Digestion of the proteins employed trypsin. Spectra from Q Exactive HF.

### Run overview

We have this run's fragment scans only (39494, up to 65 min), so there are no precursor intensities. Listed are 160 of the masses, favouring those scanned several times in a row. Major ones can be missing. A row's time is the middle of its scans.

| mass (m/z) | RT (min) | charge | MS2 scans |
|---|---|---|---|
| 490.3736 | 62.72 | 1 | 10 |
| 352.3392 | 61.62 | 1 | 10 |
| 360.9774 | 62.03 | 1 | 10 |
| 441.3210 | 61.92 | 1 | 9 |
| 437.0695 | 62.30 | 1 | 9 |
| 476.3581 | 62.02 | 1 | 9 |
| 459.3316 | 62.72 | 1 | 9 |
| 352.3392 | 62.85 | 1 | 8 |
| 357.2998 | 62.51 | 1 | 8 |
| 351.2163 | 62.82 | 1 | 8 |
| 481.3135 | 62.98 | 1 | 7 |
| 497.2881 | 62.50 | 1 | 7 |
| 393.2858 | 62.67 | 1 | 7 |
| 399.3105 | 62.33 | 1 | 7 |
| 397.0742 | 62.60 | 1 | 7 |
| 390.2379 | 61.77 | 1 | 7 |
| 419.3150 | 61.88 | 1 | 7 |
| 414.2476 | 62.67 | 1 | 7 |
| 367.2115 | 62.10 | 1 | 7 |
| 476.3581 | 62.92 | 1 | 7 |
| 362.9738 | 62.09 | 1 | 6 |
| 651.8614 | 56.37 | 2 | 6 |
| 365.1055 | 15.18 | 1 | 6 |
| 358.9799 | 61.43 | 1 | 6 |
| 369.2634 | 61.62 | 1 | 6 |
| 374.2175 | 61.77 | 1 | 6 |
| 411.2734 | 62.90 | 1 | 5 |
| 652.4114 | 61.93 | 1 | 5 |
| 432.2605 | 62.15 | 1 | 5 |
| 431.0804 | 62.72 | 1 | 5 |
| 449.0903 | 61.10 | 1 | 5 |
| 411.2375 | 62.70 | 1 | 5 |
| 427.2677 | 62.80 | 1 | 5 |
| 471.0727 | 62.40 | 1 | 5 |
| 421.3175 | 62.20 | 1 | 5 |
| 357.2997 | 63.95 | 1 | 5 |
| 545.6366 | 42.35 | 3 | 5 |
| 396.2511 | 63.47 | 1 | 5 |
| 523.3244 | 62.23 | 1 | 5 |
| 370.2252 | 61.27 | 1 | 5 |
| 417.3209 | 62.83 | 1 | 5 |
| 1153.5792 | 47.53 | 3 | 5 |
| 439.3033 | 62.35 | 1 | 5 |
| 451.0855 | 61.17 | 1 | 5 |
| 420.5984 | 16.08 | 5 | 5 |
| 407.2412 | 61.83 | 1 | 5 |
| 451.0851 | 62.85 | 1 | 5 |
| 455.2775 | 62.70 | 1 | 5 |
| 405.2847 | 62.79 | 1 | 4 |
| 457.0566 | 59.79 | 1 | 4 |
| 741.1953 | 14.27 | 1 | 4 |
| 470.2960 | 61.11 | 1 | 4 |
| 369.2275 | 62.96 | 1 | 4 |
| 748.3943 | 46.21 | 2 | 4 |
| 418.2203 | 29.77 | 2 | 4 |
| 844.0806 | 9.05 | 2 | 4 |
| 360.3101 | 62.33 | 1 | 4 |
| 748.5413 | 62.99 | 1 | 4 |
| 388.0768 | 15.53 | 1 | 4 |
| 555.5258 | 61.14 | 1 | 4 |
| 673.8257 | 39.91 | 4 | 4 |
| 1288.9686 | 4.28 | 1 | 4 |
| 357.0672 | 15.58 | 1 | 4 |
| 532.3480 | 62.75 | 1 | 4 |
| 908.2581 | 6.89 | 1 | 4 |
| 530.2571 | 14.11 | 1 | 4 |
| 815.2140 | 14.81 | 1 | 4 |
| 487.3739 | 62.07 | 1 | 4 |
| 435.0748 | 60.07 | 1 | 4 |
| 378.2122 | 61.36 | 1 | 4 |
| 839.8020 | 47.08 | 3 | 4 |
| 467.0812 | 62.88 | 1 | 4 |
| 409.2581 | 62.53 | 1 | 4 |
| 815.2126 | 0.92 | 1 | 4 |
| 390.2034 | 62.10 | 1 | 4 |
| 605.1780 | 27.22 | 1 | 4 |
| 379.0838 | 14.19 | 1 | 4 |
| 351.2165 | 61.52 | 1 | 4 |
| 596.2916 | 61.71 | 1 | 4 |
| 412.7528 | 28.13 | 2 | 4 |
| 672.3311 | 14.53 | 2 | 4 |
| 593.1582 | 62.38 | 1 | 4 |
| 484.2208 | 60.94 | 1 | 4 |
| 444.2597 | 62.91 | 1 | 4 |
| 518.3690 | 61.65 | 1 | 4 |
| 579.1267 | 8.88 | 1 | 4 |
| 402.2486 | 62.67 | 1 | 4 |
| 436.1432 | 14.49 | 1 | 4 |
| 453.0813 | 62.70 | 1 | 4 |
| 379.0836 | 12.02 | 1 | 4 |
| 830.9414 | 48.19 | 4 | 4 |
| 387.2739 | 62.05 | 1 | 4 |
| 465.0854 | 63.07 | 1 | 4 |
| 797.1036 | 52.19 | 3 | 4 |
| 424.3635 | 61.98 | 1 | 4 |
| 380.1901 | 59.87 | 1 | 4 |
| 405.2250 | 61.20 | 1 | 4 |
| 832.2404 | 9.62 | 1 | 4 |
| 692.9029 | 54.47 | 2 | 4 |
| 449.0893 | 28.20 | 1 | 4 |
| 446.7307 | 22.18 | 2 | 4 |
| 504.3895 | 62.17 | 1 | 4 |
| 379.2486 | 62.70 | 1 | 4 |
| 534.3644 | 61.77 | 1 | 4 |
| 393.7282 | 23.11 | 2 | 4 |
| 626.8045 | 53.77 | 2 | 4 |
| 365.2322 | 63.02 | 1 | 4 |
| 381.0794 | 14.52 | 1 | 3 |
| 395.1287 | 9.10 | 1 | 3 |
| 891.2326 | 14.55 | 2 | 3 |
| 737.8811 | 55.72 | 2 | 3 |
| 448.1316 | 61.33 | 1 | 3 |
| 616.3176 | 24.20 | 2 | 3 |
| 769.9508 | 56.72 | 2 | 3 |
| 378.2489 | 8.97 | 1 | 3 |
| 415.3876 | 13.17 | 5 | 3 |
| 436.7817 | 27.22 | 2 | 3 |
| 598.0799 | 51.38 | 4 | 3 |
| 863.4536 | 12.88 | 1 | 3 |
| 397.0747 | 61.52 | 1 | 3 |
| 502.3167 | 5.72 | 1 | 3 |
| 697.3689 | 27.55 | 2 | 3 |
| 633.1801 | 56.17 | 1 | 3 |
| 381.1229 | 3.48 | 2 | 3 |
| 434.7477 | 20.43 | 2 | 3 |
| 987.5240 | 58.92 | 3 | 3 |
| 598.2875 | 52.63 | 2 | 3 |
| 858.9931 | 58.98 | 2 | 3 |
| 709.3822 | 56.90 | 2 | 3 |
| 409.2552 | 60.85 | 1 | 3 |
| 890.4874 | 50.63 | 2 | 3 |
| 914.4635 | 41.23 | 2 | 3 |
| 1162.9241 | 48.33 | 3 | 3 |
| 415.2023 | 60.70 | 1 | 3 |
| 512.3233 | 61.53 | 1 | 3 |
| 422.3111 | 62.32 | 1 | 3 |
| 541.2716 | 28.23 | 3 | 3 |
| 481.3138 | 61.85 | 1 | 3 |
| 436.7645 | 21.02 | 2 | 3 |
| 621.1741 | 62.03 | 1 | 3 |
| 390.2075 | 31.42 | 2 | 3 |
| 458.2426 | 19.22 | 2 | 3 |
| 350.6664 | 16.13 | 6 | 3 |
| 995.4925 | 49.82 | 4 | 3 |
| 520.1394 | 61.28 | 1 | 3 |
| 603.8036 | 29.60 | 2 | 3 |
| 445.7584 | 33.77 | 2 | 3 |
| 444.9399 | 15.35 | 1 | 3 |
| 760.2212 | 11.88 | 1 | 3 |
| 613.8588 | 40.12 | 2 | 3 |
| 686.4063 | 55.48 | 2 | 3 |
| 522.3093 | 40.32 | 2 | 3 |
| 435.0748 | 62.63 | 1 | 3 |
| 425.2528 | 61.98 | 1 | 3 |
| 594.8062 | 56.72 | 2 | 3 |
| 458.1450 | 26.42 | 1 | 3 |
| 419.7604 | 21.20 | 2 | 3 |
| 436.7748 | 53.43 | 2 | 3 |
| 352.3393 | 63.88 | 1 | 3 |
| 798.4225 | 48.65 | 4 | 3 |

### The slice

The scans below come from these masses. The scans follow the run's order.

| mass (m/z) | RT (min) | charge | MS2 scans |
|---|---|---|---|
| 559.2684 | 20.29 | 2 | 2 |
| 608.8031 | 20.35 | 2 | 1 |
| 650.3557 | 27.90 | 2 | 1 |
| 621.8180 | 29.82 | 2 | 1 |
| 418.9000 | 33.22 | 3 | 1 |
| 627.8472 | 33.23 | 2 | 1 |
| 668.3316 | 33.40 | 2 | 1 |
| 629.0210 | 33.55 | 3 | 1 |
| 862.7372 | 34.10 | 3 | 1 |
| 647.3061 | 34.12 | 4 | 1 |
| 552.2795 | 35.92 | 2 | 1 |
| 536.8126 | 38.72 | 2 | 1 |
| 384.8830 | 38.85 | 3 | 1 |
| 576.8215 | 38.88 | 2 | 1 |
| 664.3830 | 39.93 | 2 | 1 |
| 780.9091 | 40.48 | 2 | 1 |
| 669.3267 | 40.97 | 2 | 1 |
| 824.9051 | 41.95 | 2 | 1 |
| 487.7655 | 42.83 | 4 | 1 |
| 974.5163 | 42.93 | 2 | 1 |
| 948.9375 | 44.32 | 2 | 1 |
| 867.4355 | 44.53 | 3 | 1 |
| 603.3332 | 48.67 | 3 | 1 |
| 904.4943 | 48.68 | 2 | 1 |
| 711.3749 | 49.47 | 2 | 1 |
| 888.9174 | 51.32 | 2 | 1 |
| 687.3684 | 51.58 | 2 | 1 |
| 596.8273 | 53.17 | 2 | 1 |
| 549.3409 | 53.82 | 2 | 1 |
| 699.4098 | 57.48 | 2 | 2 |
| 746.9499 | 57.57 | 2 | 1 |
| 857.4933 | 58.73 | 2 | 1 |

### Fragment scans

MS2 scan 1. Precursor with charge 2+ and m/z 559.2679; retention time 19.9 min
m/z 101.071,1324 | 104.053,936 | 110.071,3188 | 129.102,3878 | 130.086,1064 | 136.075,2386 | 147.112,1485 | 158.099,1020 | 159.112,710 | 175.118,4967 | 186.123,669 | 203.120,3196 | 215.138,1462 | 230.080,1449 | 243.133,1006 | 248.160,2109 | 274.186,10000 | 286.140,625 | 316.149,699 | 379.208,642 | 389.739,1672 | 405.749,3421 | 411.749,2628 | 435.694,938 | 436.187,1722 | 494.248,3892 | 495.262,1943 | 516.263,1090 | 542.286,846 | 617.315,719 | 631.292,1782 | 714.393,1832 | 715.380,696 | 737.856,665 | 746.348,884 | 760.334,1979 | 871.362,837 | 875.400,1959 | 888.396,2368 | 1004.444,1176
Best hit: IEEETHGFR
Chance of being right: 99%
Fragment assignments:
110.071 → imm(H)
175.118 → y1
215.138 → a2
243.133 → b2
379.208 → y3
516.263 → y4
617.315 → y5
875.400 → y7
1004.444 → y8

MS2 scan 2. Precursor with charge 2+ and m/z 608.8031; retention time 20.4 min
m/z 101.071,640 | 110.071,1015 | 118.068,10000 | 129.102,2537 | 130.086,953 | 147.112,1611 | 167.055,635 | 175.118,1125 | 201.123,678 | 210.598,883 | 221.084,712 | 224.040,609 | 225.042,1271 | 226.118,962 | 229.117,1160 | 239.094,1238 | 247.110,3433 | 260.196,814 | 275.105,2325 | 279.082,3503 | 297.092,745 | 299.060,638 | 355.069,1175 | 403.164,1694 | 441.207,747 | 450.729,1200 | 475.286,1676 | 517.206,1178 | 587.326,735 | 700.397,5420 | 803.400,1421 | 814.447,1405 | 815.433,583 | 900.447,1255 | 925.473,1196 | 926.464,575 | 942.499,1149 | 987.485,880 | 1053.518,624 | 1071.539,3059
Best hit: LDSPSENQAVR picked at isotope +1
Chance of being right: 90%
Fragment assignments:
101.071 → imm(Q)
175.118 → y1
201.123 → a2
229.117 → b2
450.729 → y8^2
587.326 → y5
803.400 → y7
900.447 → y8
987.485 → y9

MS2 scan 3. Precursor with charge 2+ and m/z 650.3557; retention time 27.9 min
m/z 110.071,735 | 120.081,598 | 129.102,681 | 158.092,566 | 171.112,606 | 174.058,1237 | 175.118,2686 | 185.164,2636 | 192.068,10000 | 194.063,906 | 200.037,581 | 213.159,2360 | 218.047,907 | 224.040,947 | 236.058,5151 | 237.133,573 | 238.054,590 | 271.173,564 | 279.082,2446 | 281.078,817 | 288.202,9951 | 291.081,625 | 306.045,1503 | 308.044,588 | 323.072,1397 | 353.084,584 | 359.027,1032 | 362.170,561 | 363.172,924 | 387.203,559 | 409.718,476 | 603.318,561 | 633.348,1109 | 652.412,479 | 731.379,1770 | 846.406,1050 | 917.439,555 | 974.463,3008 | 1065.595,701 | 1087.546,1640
Best hit: LVIGADGANSQVR
Chance of being right: 99%
Fragment assignments:
158.092 → y1-NH3
175.118 → y1
185.164 → a2
213.159 → b2
603.318 → y5
731.379 → y7
846.406 → y8
917.439 → y9
974.463 → y10
1087.546 → y11

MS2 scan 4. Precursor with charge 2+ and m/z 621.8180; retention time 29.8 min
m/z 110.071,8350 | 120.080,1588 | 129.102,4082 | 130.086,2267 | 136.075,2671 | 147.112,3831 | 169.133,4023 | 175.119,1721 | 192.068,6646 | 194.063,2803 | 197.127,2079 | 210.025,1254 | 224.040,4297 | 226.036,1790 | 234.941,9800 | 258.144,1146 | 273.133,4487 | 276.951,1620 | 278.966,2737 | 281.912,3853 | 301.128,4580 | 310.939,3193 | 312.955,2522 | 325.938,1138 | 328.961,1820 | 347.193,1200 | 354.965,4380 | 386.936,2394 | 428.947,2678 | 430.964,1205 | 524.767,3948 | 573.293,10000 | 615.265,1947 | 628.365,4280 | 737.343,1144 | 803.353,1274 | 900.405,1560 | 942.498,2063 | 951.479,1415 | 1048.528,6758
Best hit: HYWQPLAAEK
Chance of being right: 90%
Fragment assignments:
110.071 → imm(H)
129.102 → y1-H2O
130.086 → y1-NH3
136.075 → imm(Y)
147.112 → y1
258.144 → y2-H2O
273.133 → a2
301.128 → b2
347.193 → y3
615.265 → b4
628.365 → y6
942.498 → y8

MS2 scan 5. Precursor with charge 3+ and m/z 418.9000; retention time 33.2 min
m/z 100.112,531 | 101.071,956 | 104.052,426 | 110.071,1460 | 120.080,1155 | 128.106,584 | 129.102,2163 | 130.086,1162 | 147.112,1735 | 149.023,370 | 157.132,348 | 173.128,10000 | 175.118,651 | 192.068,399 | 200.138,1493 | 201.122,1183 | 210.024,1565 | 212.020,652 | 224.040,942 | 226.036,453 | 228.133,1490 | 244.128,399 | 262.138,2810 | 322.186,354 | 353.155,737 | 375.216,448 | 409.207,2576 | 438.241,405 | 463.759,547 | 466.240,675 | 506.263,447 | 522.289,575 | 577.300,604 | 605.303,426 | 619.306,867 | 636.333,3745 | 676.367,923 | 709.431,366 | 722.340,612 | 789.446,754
Best hit: ITNHLVAMIDK
Chance of being right: 99%
Fragment assignments:
104.052 → imm(M)
110.071 → imm(H)
129.102 → y1-H2O
130.086 → y1-NH3
147.112 → y1
244.128 → y2-H2O
262.138 → y2
353.155 → int(TNH)
438.241 → a4
463.759 → y8^2
466.240 → b4
506.263 → y4
577.300 → y5
676.367 → y6
789.446 → y7

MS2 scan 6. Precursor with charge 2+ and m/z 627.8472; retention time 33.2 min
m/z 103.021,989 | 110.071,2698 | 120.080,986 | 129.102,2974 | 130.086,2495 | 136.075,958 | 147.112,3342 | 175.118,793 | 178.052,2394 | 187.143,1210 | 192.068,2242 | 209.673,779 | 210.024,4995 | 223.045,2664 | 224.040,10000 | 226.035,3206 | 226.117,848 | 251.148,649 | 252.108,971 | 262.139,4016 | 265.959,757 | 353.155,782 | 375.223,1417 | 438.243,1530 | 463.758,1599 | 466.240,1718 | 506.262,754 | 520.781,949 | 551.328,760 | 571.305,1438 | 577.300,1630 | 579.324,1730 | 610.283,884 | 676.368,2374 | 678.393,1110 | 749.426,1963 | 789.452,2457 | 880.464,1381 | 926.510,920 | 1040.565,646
Same neutral mass as scan 5, in a different charge state and at about the same time. Recurring here: that scan's b4, y1, y2, y4, y5, y6, y7 and y8^2.
Best hit: ITNHLVAMIDK
Chance of being right: 99%
Fragment assignments:
110.071 → imm(H)
129.102 → y1-H2O
130.086 → y1-NH3
147.112 → y1
187.143 → a2
251.148 → int(HL)
252.108 → int(NH)
262.139 → y2
353.155 → int(TNH)
375.223 → y3
438.243 → a4
463.758 → y8^2
466.240 → b4
506.262 → y4
520.781 → y9^2
551.328 → a5
571.305 → y10^2
577.300 → y5
579.324 → b5
676.368 → y6
678.393 → b6
749.426 → b7
789.452 → y7
880.464 → b8
926.510 → y8

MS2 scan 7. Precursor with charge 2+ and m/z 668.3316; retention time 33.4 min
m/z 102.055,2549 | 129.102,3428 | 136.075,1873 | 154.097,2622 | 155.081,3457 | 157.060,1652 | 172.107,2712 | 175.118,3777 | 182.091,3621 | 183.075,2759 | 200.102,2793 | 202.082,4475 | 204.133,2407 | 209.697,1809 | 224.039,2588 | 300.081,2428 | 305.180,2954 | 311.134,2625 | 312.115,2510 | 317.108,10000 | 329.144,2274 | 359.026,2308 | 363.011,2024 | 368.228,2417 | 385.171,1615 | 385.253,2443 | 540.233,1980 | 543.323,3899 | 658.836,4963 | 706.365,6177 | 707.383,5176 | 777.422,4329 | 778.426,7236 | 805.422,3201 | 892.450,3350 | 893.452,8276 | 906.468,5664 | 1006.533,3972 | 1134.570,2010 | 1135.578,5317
Best hit: SNDLTVNC[+71.0371]LTGK
Chance of being right: 90%
Fragment assignments:
129.102 → y1-H2O
202.082 → b2
204.133 → y2
300.081 → b3-NH3
305.180 → y3
317.108 → b3
805.422 → y7
906.468 → y8
1134.570 → y10

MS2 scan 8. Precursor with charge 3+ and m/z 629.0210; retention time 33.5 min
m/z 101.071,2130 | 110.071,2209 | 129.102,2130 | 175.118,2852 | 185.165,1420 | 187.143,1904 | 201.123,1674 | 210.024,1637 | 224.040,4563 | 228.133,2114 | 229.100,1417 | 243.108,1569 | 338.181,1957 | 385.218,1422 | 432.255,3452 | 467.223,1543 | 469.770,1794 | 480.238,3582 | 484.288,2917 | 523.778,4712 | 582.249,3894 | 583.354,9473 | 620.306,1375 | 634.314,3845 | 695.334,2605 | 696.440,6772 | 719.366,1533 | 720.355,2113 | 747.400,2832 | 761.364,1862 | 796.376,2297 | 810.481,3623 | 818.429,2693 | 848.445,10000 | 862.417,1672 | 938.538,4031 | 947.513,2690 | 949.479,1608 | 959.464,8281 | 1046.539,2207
Best hit: RIDVVINQVTISDERK
Chance of being right: 50%
Competing matches: RIDVVINQVTLSDERK - 50%
Fragment assignments for the leading candidate:
101.071 → imm(Q)
129.102 → y1-H2O
201.123 → int(VT)
228.133 → int(IN)
243.108 → int(NQ)
385.218 → b3
432.255 → y3
469.770 → b8^2
484.288 → b4
583.354 → b5
634.314 → y5
696.440 → b6
747.400 → y6
810.481 → b7
848.445 → y7
938.538 → b8
947.513 → y8

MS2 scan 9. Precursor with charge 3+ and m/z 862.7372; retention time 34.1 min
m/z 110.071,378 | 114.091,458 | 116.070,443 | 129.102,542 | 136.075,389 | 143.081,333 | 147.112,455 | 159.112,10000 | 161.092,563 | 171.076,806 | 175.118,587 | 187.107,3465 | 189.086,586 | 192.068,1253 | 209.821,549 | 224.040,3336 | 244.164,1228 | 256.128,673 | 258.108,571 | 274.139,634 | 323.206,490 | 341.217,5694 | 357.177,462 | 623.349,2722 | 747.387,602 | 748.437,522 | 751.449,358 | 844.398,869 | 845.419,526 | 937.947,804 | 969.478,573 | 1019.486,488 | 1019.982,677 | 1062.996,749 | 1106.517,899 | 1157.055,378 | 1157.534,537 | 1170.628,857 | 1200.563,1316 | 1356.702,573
Best hit: SVSAFGYSYMHWYQQKPGQPPK
Chance of being right: 90%
Fragment assignments:
110.071 → imm(H)
129.102 → y1-H2O
136.075 → imm(Y)
147.112 → y1
159.112 → a2
187.107 → b2
244.164 → y2
256.128 → b3-H2O
274.139 → b3
323.206 → y3-H2O
341.217 → y3
623.349 → y6
747.387 → y12^2
751.449 → y7
937.947 → y15^2
1019.486 → y16^2
1019.982 → y16^2 M+1
1157.055 → y19^2
1170.628 → y10
1200.563 → y20^2
1356.702 → y11

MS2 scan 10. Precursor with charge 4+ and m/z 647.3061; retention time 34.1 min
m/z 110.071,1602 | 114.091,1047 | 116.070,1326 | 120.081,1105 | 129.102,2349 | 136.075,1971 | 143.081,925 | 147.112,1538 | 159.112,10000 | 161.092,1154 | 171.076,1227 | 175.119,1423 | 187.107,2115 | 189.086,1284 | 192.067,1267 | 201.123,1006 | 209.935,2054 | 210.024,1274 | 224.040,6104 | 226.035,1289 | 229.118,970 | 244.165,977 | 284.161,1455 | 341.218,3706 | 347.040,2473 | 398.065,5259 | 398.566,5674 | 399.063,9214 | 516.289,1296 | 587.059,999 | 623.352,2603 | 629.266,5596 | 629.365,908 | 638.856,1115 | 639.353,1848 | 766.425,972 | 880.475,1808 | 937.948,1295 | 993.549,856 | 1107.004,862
The same neutral mass as scan 9, at another charge and at about the same time. Recurring here: that scan's b2, y1, y2, y3, y6 and y15^2.
Best hit: SVSAFGYSYMHWYQQKPGQPPK
Chance of being right: 90%
Fragment assignments:
110.071 → imm(H)
120.081 → imm(F)
129.102 → y1-H2O
136.075 → imm(Y)
147.112 → y1
159.112 → a2
187.107 → b2
244.165 → y2
341.218 → y3
623.352 → y6
937.948 → y15^2

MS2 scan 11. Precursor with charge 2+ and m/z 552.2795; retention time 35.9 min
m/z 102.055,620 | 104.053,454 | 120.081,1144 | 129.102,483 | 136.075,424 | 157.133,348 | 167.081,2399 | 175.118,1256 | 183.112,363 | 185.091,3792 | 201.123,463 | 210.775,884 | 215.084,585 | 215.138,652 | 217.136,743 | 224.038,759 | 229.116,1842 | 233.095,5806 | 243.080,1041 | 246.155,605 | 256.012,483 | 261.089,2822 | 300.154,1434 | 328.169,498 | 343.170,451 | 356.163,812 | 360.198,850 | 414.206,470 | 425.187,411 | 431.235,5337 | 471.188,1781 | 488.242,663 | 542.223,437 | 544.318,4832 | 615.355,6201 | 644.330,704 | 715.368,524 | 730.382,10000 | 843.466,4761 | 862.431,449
Best hit: EMIDALANAR
Chance of being right: 50%
Competing matches: EMLDALANAR - 50%
Fragment assignments for the leading candidate:
102.055 → a1
104.053 → imm(M)
175.118 → y1
201.123 → int(ID-CO)
229.116 → int(ID)
233.095 → a2
243.080 → b2-H2O
246.155 → y2
261.089 → b2
300.154 → int(IDA)
343.170 → y3-NH3
356.163 → b3-H2O
360.198 → y3
414.206 → y4-NH3
431.235 → y4
471.188 → b4-H2O
542.223 → b5-H2O
544.318 → y5
615.355 → y6
730.382 → y7
843.466 → y8

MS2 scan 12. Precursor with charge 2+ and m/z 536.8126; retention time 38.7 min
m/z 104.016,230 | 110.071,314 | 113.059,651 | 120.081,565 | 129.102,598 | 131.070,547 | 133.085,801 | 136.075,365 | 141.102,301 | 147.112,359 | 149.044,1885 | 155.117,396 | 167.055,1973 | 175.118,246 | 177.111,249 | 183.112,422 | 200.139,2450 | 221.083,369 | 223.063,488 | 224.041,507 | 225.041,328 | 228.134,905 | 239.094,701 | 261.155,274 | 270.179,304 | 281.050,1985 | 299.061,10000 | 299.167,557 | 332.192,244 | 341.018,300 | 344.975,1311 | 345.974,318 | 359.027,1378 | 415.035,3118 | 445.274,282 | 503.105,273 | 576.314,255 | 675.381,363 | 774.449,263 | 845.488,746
Best hit: NIAVVMLANK
Chance of being right: 99%
Fragment assignments:
129.102 → y1-H2O
147.112 → y1
200.139 → a2
228.134 → b2
261.155 → y2
299.167 → b3
332.192 → y3
445.274 → y4
576.314 → y5
675.381 → y6
774.449 → y7
845.488 → y8

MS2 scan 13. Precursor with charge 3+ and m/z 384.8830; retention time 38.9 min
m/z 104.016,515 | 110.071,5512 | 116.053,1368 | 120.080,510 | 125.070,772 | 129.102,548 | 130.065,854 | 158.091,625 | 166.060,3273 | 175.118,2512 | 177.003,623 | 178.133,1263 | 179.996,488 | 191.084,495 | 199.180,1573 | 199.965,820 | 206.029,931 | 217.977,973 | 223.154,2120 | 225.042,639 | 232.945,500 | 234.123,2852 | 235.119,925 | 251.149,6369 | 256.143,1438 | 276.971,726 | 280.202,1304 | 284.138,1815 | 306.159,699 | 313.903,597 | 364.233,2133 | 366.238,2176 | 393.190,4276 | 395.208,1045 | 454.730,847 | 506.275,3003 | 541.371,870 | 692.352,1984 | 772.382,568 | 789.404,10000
Best hit: ILHPWLSMR
Chance of being right: 90%
Competing matches: IHLPWLSMR - 5%
Fragment assignments for the leading candidate:
110.071 → imm(H)
158.091 → y1-NH3
175.118 → y1
199.180 → a2
223.154 → int(LH-CO)
235.119 → int(HP)
251.149 → int(LH)
256.143 → int(PW-CO)
284.138 → int(PW)
306.159 → y2
364.233 → b3
393.190 → y3
395.208 → y6^2
454.730 → y7-H2O^2
506.275 → y4
692.352 → y5
772.382 → y6-NH3
789.404 → y6

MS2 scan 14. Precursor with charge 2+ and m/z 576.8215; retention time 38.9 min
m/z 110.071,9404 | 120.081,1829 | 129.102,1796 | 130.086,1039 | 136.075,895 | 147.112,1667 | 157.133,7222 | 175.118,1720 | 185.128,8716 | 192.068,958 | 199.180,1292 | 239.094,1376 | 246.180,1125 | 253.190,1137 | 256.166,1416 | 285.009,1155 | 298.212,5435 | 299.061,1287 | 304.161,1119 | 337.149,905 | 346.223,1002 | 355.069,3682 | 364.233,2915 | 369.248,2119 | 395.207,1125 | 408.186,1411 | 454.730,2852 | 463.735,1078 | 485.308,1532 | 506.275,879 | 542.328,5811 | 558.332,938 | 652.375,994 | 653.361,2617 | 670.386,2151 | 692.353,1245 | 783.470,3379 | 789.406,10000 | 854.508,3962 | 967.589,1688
Same neutral mass as scan 13, in a different charge state and at about the same time. The peaks in common include scan 13's b3, y1, y4, y5, y6 and y6^2.
Best hit: ILHPWLSMR
Chance of being right: 65%
Competing matches: ILHPWLAM[+15.9949]R - 35%
Fragment assignments for the leading candidate:
110.071 → imm(H)
175.118 → y1
199.180 → a2
346.223 → b3-H2O
364.233 → b3
395.207 → y6^2
454.730 → y7-H2O^2
463.735 → y7^2
506.275 → y4
692.353 → y5
789.406 → y6

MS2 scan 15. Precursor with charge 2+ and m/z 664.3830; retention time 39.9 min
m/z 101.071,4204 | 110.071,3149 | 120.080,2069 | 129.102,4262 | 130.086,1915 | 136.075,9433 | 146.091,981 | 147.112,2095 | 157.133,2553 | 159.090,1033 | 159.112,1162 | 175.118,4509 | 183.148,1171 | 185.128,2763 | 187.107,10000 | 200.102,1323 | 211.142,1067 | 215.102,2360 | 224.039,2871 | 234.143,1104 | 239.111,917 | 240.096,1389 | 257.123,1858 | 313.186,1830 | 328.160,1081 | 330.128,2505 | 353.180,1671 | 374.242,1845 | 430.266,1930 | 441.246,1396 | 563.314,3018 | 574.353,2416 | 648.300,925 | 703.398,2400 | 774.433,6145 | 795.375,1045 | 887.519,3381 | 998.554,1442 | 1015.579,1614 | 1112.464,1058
Best hit: LAQQLAESLNIK
Chance of being right: 99%
Fragment assignments:
101.071 → imm(Q)
129.102 → y1-H2O
130.086 → y1-NH3
147.112 → y1
157.133 → a2
185.128 → b2
313.186 → b3
328.160 → int(AQQ)
374.242 → y3
441.246 → b4
563.314 → y10-H2O^2
574.353 → y5
703.398 → y6
774.433 → y7
887.519 → y8
998.554 → y9-NH3
1015.579 → y9

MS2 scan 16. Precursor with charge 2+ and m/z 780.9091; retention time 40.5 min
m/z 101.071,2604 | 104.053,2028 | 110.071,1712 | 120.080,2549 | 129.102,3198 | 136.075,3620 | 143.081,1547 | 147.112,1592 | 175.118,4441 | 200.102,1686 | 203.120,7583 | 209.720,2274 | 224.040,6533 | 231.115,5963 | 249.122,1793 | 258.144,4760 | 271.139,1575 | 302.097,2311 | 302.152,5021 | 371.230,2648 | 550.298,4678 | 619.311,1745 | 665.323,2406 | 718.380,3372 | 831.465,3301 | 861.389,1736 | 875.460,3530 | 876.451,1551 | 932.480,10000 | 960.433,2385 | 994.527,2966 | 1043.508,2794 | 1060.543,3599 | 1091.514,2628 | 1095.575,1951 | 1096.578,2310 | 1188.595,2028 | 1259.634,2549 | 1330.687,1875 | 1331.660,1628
Best hit: SGLLVMVNADNNSVK
Chance of being right: 90%
Fragment assignments:
104.053 → imm(M)
129.102 → y1-H2O
147.112 → y1
258.144 → b3
371.230 → b4
1091.514 → y10

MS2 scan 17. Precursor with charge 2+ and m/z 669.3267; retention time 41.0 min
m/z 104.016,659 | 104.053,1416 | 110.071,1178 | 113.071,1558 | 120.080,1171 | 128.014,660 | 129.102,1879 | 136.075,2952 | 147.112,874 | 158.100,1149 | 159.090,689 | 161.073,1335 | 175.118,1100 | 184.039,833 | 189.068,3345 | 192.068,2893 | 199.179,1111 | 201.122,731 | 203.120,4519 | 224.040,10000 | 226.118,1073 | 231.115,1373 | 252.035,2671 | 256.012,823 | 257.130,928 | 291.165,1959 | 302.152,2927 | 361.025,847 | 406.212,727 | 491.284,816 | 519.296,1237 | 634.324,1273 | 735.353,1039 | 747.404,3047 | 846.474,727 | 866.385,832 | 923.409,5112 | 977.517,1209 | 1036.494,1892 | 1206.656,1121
Best hit: GMILGMEDTVSGK
Chance of being right: 99%
Fragment assignments:
104.053 → imm(M)
129.102 → y1-H2O
147.112 → y1
161.073 → a2
189.068 → b2
291.165 → y3
302.152 → b3
491.284 → y5
735.353 → y7
866.385 → y8
923.409 → y9
1036.494 → y10

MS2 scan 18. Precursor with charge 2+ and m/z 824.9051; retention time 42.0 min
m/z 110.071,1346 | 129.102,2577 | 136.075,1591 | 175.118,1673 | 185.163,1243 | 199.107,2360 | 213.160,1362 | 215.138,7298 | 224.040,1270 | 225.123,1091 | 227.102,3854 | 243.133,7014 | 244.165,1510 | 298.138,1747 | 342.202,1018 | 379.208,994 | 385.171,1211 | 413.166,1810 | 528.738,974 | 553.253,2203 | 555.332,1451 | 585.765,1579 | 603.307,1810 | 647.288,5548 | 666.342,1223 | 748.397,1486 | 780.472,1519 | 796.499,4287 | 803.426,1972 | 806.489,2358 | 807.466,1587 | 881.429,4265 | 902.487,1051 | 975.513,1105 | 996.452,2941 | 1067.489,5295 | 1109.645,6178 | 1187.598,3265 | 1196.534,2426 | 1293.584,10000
Best hit: EILPEADSQIC[+71.0371]GFR
Chance of being right: 90%
Fragment assignments:
175.118 → y1
199.107 → int(PE-CO)
215.138 → a2
225.123 → b2-H2O
227.102 → int(PE)
243.133 → b2
298.138 → int(PEA)
379.208 → y3
413.166 → int(PEAD)
553.253 → y4
647.288 → y11^2
666.342 → y5
881.429 → y7
996.452 → y8
1067.489 → y9
1196.534 → y10
1293.584 → y11

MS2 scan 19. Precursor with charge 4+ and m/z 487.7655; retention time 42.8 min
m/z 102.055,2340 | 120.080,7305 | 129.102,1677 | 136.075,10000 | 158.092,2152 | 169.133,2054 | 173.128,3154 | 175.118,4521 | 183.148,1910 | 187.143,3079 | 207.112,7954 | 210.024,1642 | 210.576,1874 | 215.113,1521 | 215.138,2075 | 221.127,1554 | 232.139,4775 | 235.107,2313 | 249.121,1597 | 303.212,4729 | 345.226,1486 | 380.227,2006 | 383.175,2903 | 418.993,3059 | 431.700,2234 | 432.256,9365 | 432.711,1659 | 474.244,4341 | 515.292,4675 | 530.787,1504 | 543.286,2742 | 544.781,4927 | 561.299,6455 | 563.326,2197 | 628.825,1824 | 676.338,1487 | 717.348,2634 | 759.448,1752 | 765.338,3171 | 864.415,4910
Best hit: FSHQHQPLLVSLESLGR
Chance of being right: 99%
Fragment assignments:
102.055 → imm(E)
120.080 → imm(F)
158.092 → y1-NH3
175.118 → y1
207.112 → a2
215.113 → y2-NH3
232.139 → y2
235.107 → b2
345.226 → y3
383.175 → b6^2
431.700 → b7^2
432.256 → y4
543.286 → y5-H2O
544.781 → b9^2
561.299 → y5
628.825 → b11-H2O^2
765.338 → b6

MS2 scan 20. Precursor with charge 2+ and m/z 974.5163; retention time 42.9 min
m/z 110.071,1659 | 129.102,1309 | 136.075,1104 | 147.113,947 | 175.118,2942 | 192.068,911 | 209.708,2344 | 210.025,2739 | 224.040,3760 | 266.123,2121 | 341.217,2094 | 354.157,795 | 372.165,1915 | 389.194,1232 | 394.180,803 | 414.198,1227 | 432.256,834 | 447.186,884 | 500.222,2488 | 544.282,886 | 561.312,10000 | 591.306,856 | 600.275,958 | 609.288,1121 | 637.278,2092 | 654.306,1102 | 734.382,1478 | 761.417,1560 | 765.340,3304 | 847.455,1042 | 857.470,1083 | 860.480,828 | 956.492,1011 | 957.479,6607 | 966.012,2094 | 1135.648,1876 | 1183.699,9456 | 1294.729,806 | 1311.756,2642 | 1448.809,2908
Same neutral mass as scan 19, in a different charge state and at about the same time. The peaks in common include scan 19's b6, y1 and y4.
Best hit: FSHQHQPLLVSLESLGR
Chance of being right: 90%
Fragment assignments:
110.071 → imm(H)
175.118 → y1
266.123 → int(HQ)
354.157 → b3-H2O
372.165 → b3
394.180 → int(QHQ)
432.256 → y4
500.222 → b4
609.288 → a5
637.278 → b5
761.417 → y7
765.340 → b6
857.470 → y15^2
860.480 → y8
966.012 → precursor-NH3^2
1183.699 → y11
1294.729 → y12-NH3
1311.756 → y12
1448.809 → y13

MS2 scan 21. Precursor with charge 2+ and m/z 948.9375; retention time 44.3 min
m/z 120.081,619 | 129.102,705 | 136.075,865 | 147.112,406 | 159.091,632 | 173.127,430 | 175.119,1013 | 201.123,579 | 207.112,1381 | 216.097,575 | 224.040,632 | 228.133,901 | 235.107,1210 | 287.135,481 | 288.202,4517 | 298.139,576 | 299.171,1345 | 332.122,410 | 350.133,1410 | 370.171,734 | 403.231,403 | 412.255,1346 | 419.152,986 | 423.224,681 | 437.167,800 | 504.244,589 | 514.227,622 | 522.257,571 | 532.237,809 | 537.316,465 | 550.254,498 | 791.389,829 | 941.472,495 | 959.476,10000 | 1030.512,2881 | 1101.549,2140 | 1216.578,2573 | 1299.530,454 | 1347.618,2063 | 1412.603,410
Best hit: SFDSLMDAAPAGTTEDIR
Chance of being right: 99%
Fragment assignments:
120.081 → imm(F)
173.127 → int(SL-CO)
175.119 → y1
201.123 → int(SL)
207.112 → a2
235.107 → b2
288.202 → y2
332.122 → b3-H2O
350.133 → b3
403.231 → y3
419.152 → b4-H2O
437.167 → b4
522.257 → a5
532.237 → b5-H2O
550.254 → b5
791.389 → y7
941.472 → y9-H2O
959.476 → y9
1030.512 → y10
1101.549 → y11
1216.578 → y12
1347.618 → y13

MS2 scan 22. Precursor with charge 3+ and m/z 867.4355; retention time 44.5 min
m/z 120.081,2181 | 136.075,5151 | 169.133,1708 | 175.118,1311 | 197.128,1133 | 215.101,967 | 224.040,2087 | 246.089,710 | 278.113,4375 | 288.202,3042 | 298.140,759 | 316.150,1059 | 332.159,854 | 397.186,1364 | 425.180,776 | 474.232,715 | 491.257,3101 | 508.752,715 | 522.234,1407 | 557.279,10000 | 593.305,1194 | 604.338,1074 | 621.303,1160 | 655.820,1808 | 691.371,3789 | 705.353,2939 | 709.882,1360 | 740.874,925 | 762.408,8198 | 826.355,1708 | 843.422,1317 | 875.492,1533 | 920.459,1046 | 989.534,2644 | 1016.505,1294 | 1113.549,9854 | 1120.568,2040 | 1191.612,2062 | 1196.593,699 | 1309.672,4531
Best hit: VDTIEERPGGAANVAMNIASLGATSR
Chance of being right: 90%
Fragment assignments:
175.118 → y1
215.101 → b2
298.140 → b3-H2O
316.150 → b3
474.232 → y5-NH3
491.257 → y5
604.338 → y6
655.820 → b13^2
691.371 → y7
705.353 → b14^2
740.874 → b15^2
762.408 → y8
843.422 → b7
875.492 → y9
989.534 → y10
1120.568 → y11
1191.612 → y12
1196.593 → b12
Likely also present: GGYFPVPPVDSSQDIR (2+), giving b3 278.113, y2 288.202, b4 425.180, b5 522.234, b6 621.303, y10 1113.549, y12 1309.672

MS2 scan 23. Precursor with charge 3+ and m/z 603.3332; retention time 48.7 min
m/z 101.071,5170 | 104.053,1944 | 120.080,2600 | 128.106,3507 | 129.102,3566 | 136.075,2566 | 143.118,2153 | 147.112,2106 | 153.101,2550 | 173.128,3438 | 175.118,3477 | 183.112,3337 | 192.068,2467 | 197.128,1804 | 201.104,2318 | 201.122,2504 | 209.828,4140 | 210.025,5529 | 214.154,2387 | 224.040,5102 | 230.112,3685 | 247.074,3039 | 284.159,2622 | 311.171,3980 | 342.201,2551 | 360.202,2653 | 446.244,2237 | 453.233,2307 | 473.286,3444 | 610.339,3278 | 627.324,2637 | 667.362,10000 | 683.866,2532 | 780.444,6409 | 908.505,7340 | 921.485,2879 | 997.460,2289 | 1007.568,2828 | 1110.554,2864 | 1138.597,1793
Best hit: VTQLLDMVQLGHLANR
Chance of being right: 99%
Fragment assignments:
101.071 → imm(Q)
104.053 → imm(M)
173.128 → a2
175.118 → y1
183.112 → b2-H2O
201.122 → b2
230.112 → int(TQ)
247.074 → int(DM)
311.171 → b3-H2O
342.201 → int(LLD)
360.202 → y3
446.244 → y8-NH3^2
473.286 → y4
610.339 → y5
627.324 → y11^2
667.362 → y6
683.866 → y12^2
780.444 → y7
908.505 → y8
1007.568 → y9
1138.597 → y10

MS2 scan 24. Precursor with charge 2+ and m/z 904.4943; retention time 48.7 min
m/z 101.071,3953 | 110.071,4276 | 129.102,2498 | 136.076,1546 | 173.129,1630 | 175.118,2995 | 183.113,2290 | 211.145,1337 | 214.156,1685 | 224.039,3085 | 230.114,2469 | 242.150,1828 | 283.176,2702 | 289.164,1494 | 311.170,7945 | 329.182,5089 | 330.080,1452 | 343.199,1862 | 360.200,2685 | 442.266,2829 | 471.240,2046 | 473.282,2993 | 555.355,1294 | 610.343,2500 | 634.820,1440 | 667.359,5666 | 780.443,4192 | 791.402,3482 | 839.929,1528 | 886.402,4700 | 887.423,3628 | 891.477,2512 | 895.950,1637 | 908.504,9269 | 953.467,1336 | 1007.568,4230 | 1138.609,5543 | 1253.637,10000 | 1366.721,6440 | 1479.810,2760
Same neutral mass as scan 23, in a different charge state and at about the same time. Shared peaks include scan 23's y3, y4, y5, y6, y7, y8, y9 and y10.
Best hit: VTQLLDMVQLGHLANR
Chance of being right: 99%
Fragment assignments:
101.071 → imm(Q)
110.071 → imm(H)
173.129 → a2
175.118 → y1
183.113 → b2-H2O
214.156 → int(QL-CO)
230.114 → int(TQ)
242.150 → int(QL)
289.164 → y2
311.170 → b3-H2O
329.182 → b3
343.199 → int(TQL)
360.200 → y3
442.266 → b4
473.282 → y4
555.355 → b5
610.343 → y5
667.359 → y6
780.443 → y7
891.477 → y8-NH3
908.504 → y8
1007.568 → y9
1138.609 → y10
1253.637 → y11
1366.721 → y12
1479.810 → y13

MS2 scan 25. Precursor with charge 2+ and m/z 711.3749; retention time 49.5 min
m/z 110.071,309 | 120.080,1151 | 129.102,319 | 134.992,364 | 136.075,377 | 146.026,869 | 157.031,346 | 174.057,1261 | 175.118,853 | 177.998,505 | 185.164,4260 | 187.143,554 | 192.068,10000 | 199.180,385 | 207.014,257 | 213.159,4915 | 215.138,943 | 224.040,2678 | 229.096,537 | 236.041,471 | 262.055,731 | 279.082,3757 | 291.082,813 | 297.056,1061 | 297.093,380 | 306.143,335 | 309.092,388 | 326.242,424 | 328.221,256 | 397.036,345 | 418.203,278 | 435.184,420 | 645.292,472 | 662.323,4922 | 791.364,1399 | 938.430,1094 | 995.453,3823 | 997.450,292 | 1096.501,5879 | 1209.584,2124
Best hit: VLITGFEPFGGER
Chance of being right: 99%
Fragment assignments:
120.080 → imm(F)
175.118 → y1
185.164 → a2
187.143 → int(IT-CO)
213.159 → b2
215.138 → int(IT)
306.143 → int(TGF)
326.242 → b3
328.221 → int(LIT)
418.203 → y4
435.184 → int(TGFE)
645.292 → y6-NH3
662.323 → y6
791.364 → y7
938.430 → y8
995.453 → y9
1096.501 → y10
1209.584 → y11

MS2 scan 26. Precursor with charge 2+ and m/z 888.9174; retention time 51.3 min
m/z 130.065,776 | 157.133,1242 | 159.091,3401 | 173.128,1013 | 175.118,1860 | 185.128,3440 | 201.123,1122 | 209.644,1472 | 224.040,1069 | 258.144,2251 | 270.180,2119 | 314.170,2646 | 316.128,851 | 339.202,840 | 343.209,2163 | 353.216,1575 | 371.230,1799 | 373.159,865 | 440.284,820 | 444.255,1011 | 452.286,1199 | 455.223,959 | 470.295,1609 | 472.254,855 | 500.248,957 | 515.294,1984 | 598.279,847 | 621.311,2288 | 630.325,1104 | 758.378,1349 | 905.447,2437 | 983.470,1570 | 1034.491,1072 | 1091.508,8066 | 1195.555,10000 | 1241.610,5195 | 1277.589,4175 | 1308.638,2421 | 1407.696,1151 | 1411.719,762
Best hit: LAEWWGEFQDATPAR
Chance of being right: 99%
Fragment assignments:
157.133 → a2
159.091 → imm(W)
175.118 → y1
185.128 → b2
314.170 → b3
316.128 → int(EW)
343.209 → y3
444.255 → y4
472.254 → a4
500.248 → b4
515.294 → y5
630.325 → y6
758.378 → y7
905.447 → y8
1034.491 → y9
1091.508 → y10
1277.589 → y11

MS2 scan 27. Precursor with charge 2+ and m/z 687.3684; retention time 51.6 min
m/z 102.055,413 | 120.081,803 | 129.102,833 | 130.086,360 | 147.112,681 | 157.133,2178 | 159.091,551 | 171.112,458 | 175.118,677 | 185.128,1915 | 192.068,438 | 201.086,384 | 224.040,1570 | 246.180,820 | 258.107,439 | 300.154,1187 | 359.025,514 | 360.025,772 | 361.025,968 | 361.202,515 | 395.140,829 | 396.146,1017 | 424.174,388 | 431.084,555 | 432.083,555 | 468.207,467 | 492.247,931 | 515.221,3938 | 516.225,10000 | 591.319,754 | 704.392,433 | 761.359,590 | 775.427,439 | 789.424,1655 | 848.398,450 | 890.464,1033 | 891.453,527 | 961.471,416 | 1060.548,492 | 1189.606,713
Best hit: LAEGLDALVMDVK
Chance of being right: 99%
Fragment assignments:
102.055 → imm(E)
129.102 → y1-H2O
130.086 → y1-NH3
147.112 → y1
157.133 → a2
185.128 → b2
246.180 → y2
258.107 → int(AEG)
300.154 → int(EGL)
361.202 → y3
492.247 → y4
591.319 → y5
704.392 → y6
775.427 → y7
890.464 → y8
1189.606 → y11

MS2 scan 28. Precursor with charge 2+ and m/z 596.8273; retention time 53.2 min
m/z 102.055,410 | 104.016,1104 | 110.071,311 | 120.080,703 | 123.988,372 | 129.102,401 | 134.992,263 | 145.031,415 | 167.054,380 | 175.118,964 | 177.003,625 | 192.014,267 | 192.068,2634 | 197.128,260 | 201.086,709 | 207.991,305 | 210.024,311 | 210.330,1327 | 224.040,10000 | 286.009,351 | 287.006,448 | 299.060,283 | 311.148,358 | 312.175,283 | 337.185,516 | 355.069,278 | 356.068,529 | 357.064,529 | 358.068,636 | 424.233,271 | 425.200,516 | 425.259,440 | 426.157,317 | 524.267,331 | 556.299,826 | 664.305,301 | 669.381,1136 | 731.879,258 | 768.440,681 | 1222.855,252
Best hit: [-17.0265]-QLAEVLMLHR
Chance of being right: 99%
Fragment assignments:
102.055 → imm(E)
110.071 → imm(H)
175.118 → y1
197.128 → a2
312.175 → y2
425.200 → b4
425.259 → y3
524.267 → b5
556.299 → y4
669.381 → y5

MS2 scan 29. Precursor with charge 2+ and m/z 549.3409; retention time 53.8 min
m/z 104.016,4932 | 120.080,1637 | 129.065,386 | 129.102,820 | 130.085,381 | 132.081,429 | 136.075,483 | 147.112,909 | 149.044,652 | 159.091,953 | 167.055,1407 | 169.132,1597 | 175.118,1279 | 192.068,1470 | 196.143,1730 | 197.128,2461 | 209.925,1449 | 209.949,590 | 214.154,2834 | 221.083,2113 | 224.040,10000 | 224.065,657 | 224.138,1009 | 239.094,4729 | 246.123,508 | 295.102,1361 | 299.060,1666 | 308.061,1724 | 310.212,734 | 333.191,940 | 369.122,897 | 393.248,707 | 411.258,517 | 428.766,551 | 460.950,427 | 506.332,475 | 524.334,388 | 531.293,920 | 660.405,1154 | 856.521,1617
Best hit: QLPVLTLWK
Chance of being right: 98%
Fragment assignments:
129.102 → y1-H2O
130.085 → y1-NH3
147.112 → y1
159.091 → imm(W)
214.154 → a2
224.138 → b2-H2O
333.191 → y2
428.766 → y7^2
660.405 → y5
856.521 → y7

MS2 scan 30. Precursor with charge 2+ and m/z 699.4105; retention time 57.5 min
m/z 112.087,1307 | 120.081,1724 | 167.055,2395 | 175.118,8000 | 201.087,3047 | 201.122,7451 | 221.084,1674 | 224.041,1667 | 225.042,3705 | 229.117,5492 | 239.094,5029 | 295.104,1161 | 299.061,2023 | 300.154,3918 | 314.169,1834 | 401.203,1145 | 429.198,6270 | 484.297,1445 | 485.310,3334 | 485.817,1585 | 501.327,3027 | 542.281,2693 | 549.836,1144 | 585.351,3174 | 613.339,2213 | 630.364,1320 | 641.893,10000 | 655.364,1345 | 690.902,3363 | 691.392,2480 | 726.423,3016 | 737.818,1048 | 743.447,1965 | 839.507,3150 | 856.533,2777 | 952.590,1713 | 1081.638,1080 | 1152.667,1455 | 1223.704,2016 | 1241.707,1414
Best hit: DIAEILLEGLRR
Chance of being right: 65%
Competing matches: DIAEILIEGLRR - 30%
Fragment assignments for the leading candidate:
112.087 → imm(R-NH3)
175.118 → y1
201.087 → int(AE)
201.122 → a2
229.117 → b2
300.154 → b3
314.169 → int(IAE)
401.203 → a4
429.198 → b4
484.297 → y4-NH3
485.310 → y8^2
501.327 → y4
542.281 → b5
549.836 → y9^2
585.351 → y10^2
613.339 → y5-NH3
630.364 → y5
641.893 → y11^2
655.364 → b6
726.423 → y6-NH3
743.447 → y6
839.507 → y7-NH3
856.533 → y7
952.590 → y8-NH3
1081.638 → y9-NH3
1152.667 → y10-NH3
1223.704 → b11

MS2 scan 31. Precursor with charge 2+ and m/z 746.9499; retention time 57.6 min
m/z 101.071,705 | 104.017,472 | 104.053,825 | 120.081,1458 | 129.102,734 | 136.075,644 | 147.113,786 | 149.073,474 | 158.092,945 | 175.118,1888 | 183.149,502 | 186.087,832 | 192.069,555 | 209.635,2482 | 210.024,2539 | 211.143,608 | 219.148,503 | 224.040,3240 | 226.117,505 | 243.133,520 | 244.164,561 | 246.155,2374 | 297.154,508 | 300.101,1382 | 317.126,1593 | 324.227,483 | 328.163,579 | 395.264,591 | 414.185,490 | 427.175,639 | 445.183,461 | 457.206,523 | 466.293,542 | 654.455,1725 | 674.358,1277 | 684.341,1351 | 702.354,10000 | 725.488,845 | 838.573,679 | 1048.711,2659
Best hit: QGMQPLLAPIALLK
Chance of being right: 99%
Fragment assignments:
101.071 → a1
104.053 → imm(M)
129.102 → y1-H2O
147.113 → y1
158.092 → a2
186.087 → b2
300.101 → b3-NH3
317.126 → b3
324.227 → int(PLL)
395.264 → int(PLLA)
427.175 → b4-H2O
445.183 → b4
654.455 → y6
725.488 → y7
838.573 → y8
1048.711 → y10

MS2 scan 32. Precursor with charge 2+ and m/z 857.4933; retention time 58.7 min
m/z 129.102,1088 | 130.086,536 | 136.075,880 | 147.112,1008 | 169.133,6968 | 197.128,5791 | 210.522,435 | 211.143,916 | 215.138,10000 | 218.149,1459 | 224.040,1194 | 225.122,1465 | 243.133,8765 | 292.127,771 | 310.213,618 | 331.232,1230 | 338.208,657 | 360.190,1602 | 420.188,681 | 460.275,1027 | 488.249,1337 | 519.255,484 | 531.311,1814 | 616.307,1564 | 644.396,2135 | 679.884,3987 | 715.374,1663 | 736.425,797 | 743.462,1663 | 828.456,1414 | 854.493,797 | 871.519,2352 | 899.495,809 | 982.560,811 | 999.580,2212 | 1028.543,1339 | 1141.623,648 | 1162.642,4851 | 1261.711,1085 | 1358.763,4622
Best hit: EILPVYQQVLAELAK
Chance of being right: 99%
Fragment assignments:
129.102 → y1-H2O
130.086 → y1-NH3
136.075 → imm(Y)
147.112 → y1
169.133 → int(PV-CO)
197.128 → int(PV)
211.143 → int(LP)
215.138 → a2
218.149 → y2
225.122 → b2-H2O
243.133 → b2
292.127 → int(YQ)
310.213 → int(LPV)
331.232 → y3
338.208 → b3-H2O
360.190 → int(PVY)
420.188 → int(YQQ)
460.275 → y4
488.249 → int(PVYQ)
519.255 → int(VYQQ)
531.311 → y5
616.307 → int(PVYQQ)
644.396 → y6
679.884 → y12^2
715.374 → int(PVYQQV)
736.425 → y13^2
743.462 → y7
854.493 → y8-NH3
871.519 → y8
982.560 → y9-NH3
999.580 → y9
1162.642 → y10
1261.711 → y11
1358.763 → y12

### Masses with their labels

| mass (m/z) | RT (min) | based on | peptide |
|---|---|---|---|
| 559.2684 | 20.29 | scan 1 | IEEETHGFR |
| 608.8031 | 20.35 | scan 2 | LDSPSENQAVR picked at isotope +1 |
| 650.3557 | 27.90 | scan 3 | LVIGADGANSQVR |
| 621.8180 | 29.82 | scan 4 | HYWQPLAAEK |
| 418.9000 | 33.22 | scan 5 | ITNHLVAMIDK |
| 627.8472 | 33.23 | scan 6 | ITNHLVAMIDK |
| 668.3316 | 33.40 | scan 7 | SNDLTVNC[+71.0371]LTGK |
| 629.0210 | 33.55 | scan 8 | RIDVVINQVTISDERK (I or L uncertain) |
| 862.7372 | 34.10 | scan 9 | SVSAFGYSYMHWYQQKPGQPPK |
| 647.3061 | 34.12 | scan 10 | SVSAFGYSYMHWYQQKPGQPPK |
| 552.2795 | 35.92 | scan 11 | EMIDALANAR (I or L uncertain) |
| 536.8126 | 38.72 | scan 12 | NIAVVMLANK |
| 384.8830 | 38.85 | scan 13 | ILHPWLSMR |
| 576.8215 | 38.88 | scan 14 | ILHPWLSMR (uncertain) |
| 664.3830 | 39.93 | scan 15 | LAQQLAESLNIK |
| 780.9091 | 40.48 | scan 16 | SGLLVMVNADNNSVK |
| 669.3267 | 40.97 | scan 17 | GMILGMEDTVSGK |
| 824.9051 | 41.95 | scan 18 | EILPEADSQIC[+71.0371]GFR |
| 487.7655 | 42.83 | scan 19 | FSHQHQPLLVSLESLGR |
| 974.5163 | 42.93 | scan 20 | FSHQHQPLLVSLESLGR |
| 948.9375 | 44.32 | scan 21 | SFDSLMDAAPAGTTEDIR |
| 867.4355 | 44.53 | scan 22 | VDTIEERPGGAANVAMNIASLGATSR |
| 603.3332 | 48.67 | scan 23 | VTQLLDMVQLGHLANR |
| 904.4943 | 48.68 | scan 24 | VTQLLDMVQLGHLANR |
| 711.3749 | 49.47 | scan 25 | VLITGFEPFGGER |
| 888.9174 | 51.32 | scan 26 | LAEWWGEFQDATPAR |
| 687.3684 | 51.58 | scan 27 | LAEGLDALVMDVK |
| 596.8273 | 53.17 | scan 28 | [-17.0265]-QLAEVLMLHR |
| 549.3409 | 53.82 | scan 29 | QLPVLTLWK |
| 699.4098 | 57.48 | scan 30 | DIAEILLEGLRR (I or L uncertain) |
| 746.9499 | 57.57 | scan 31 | QGMQPLLAPIALLK |
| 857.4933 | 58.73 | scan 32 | EILPVYQQVLAELAK |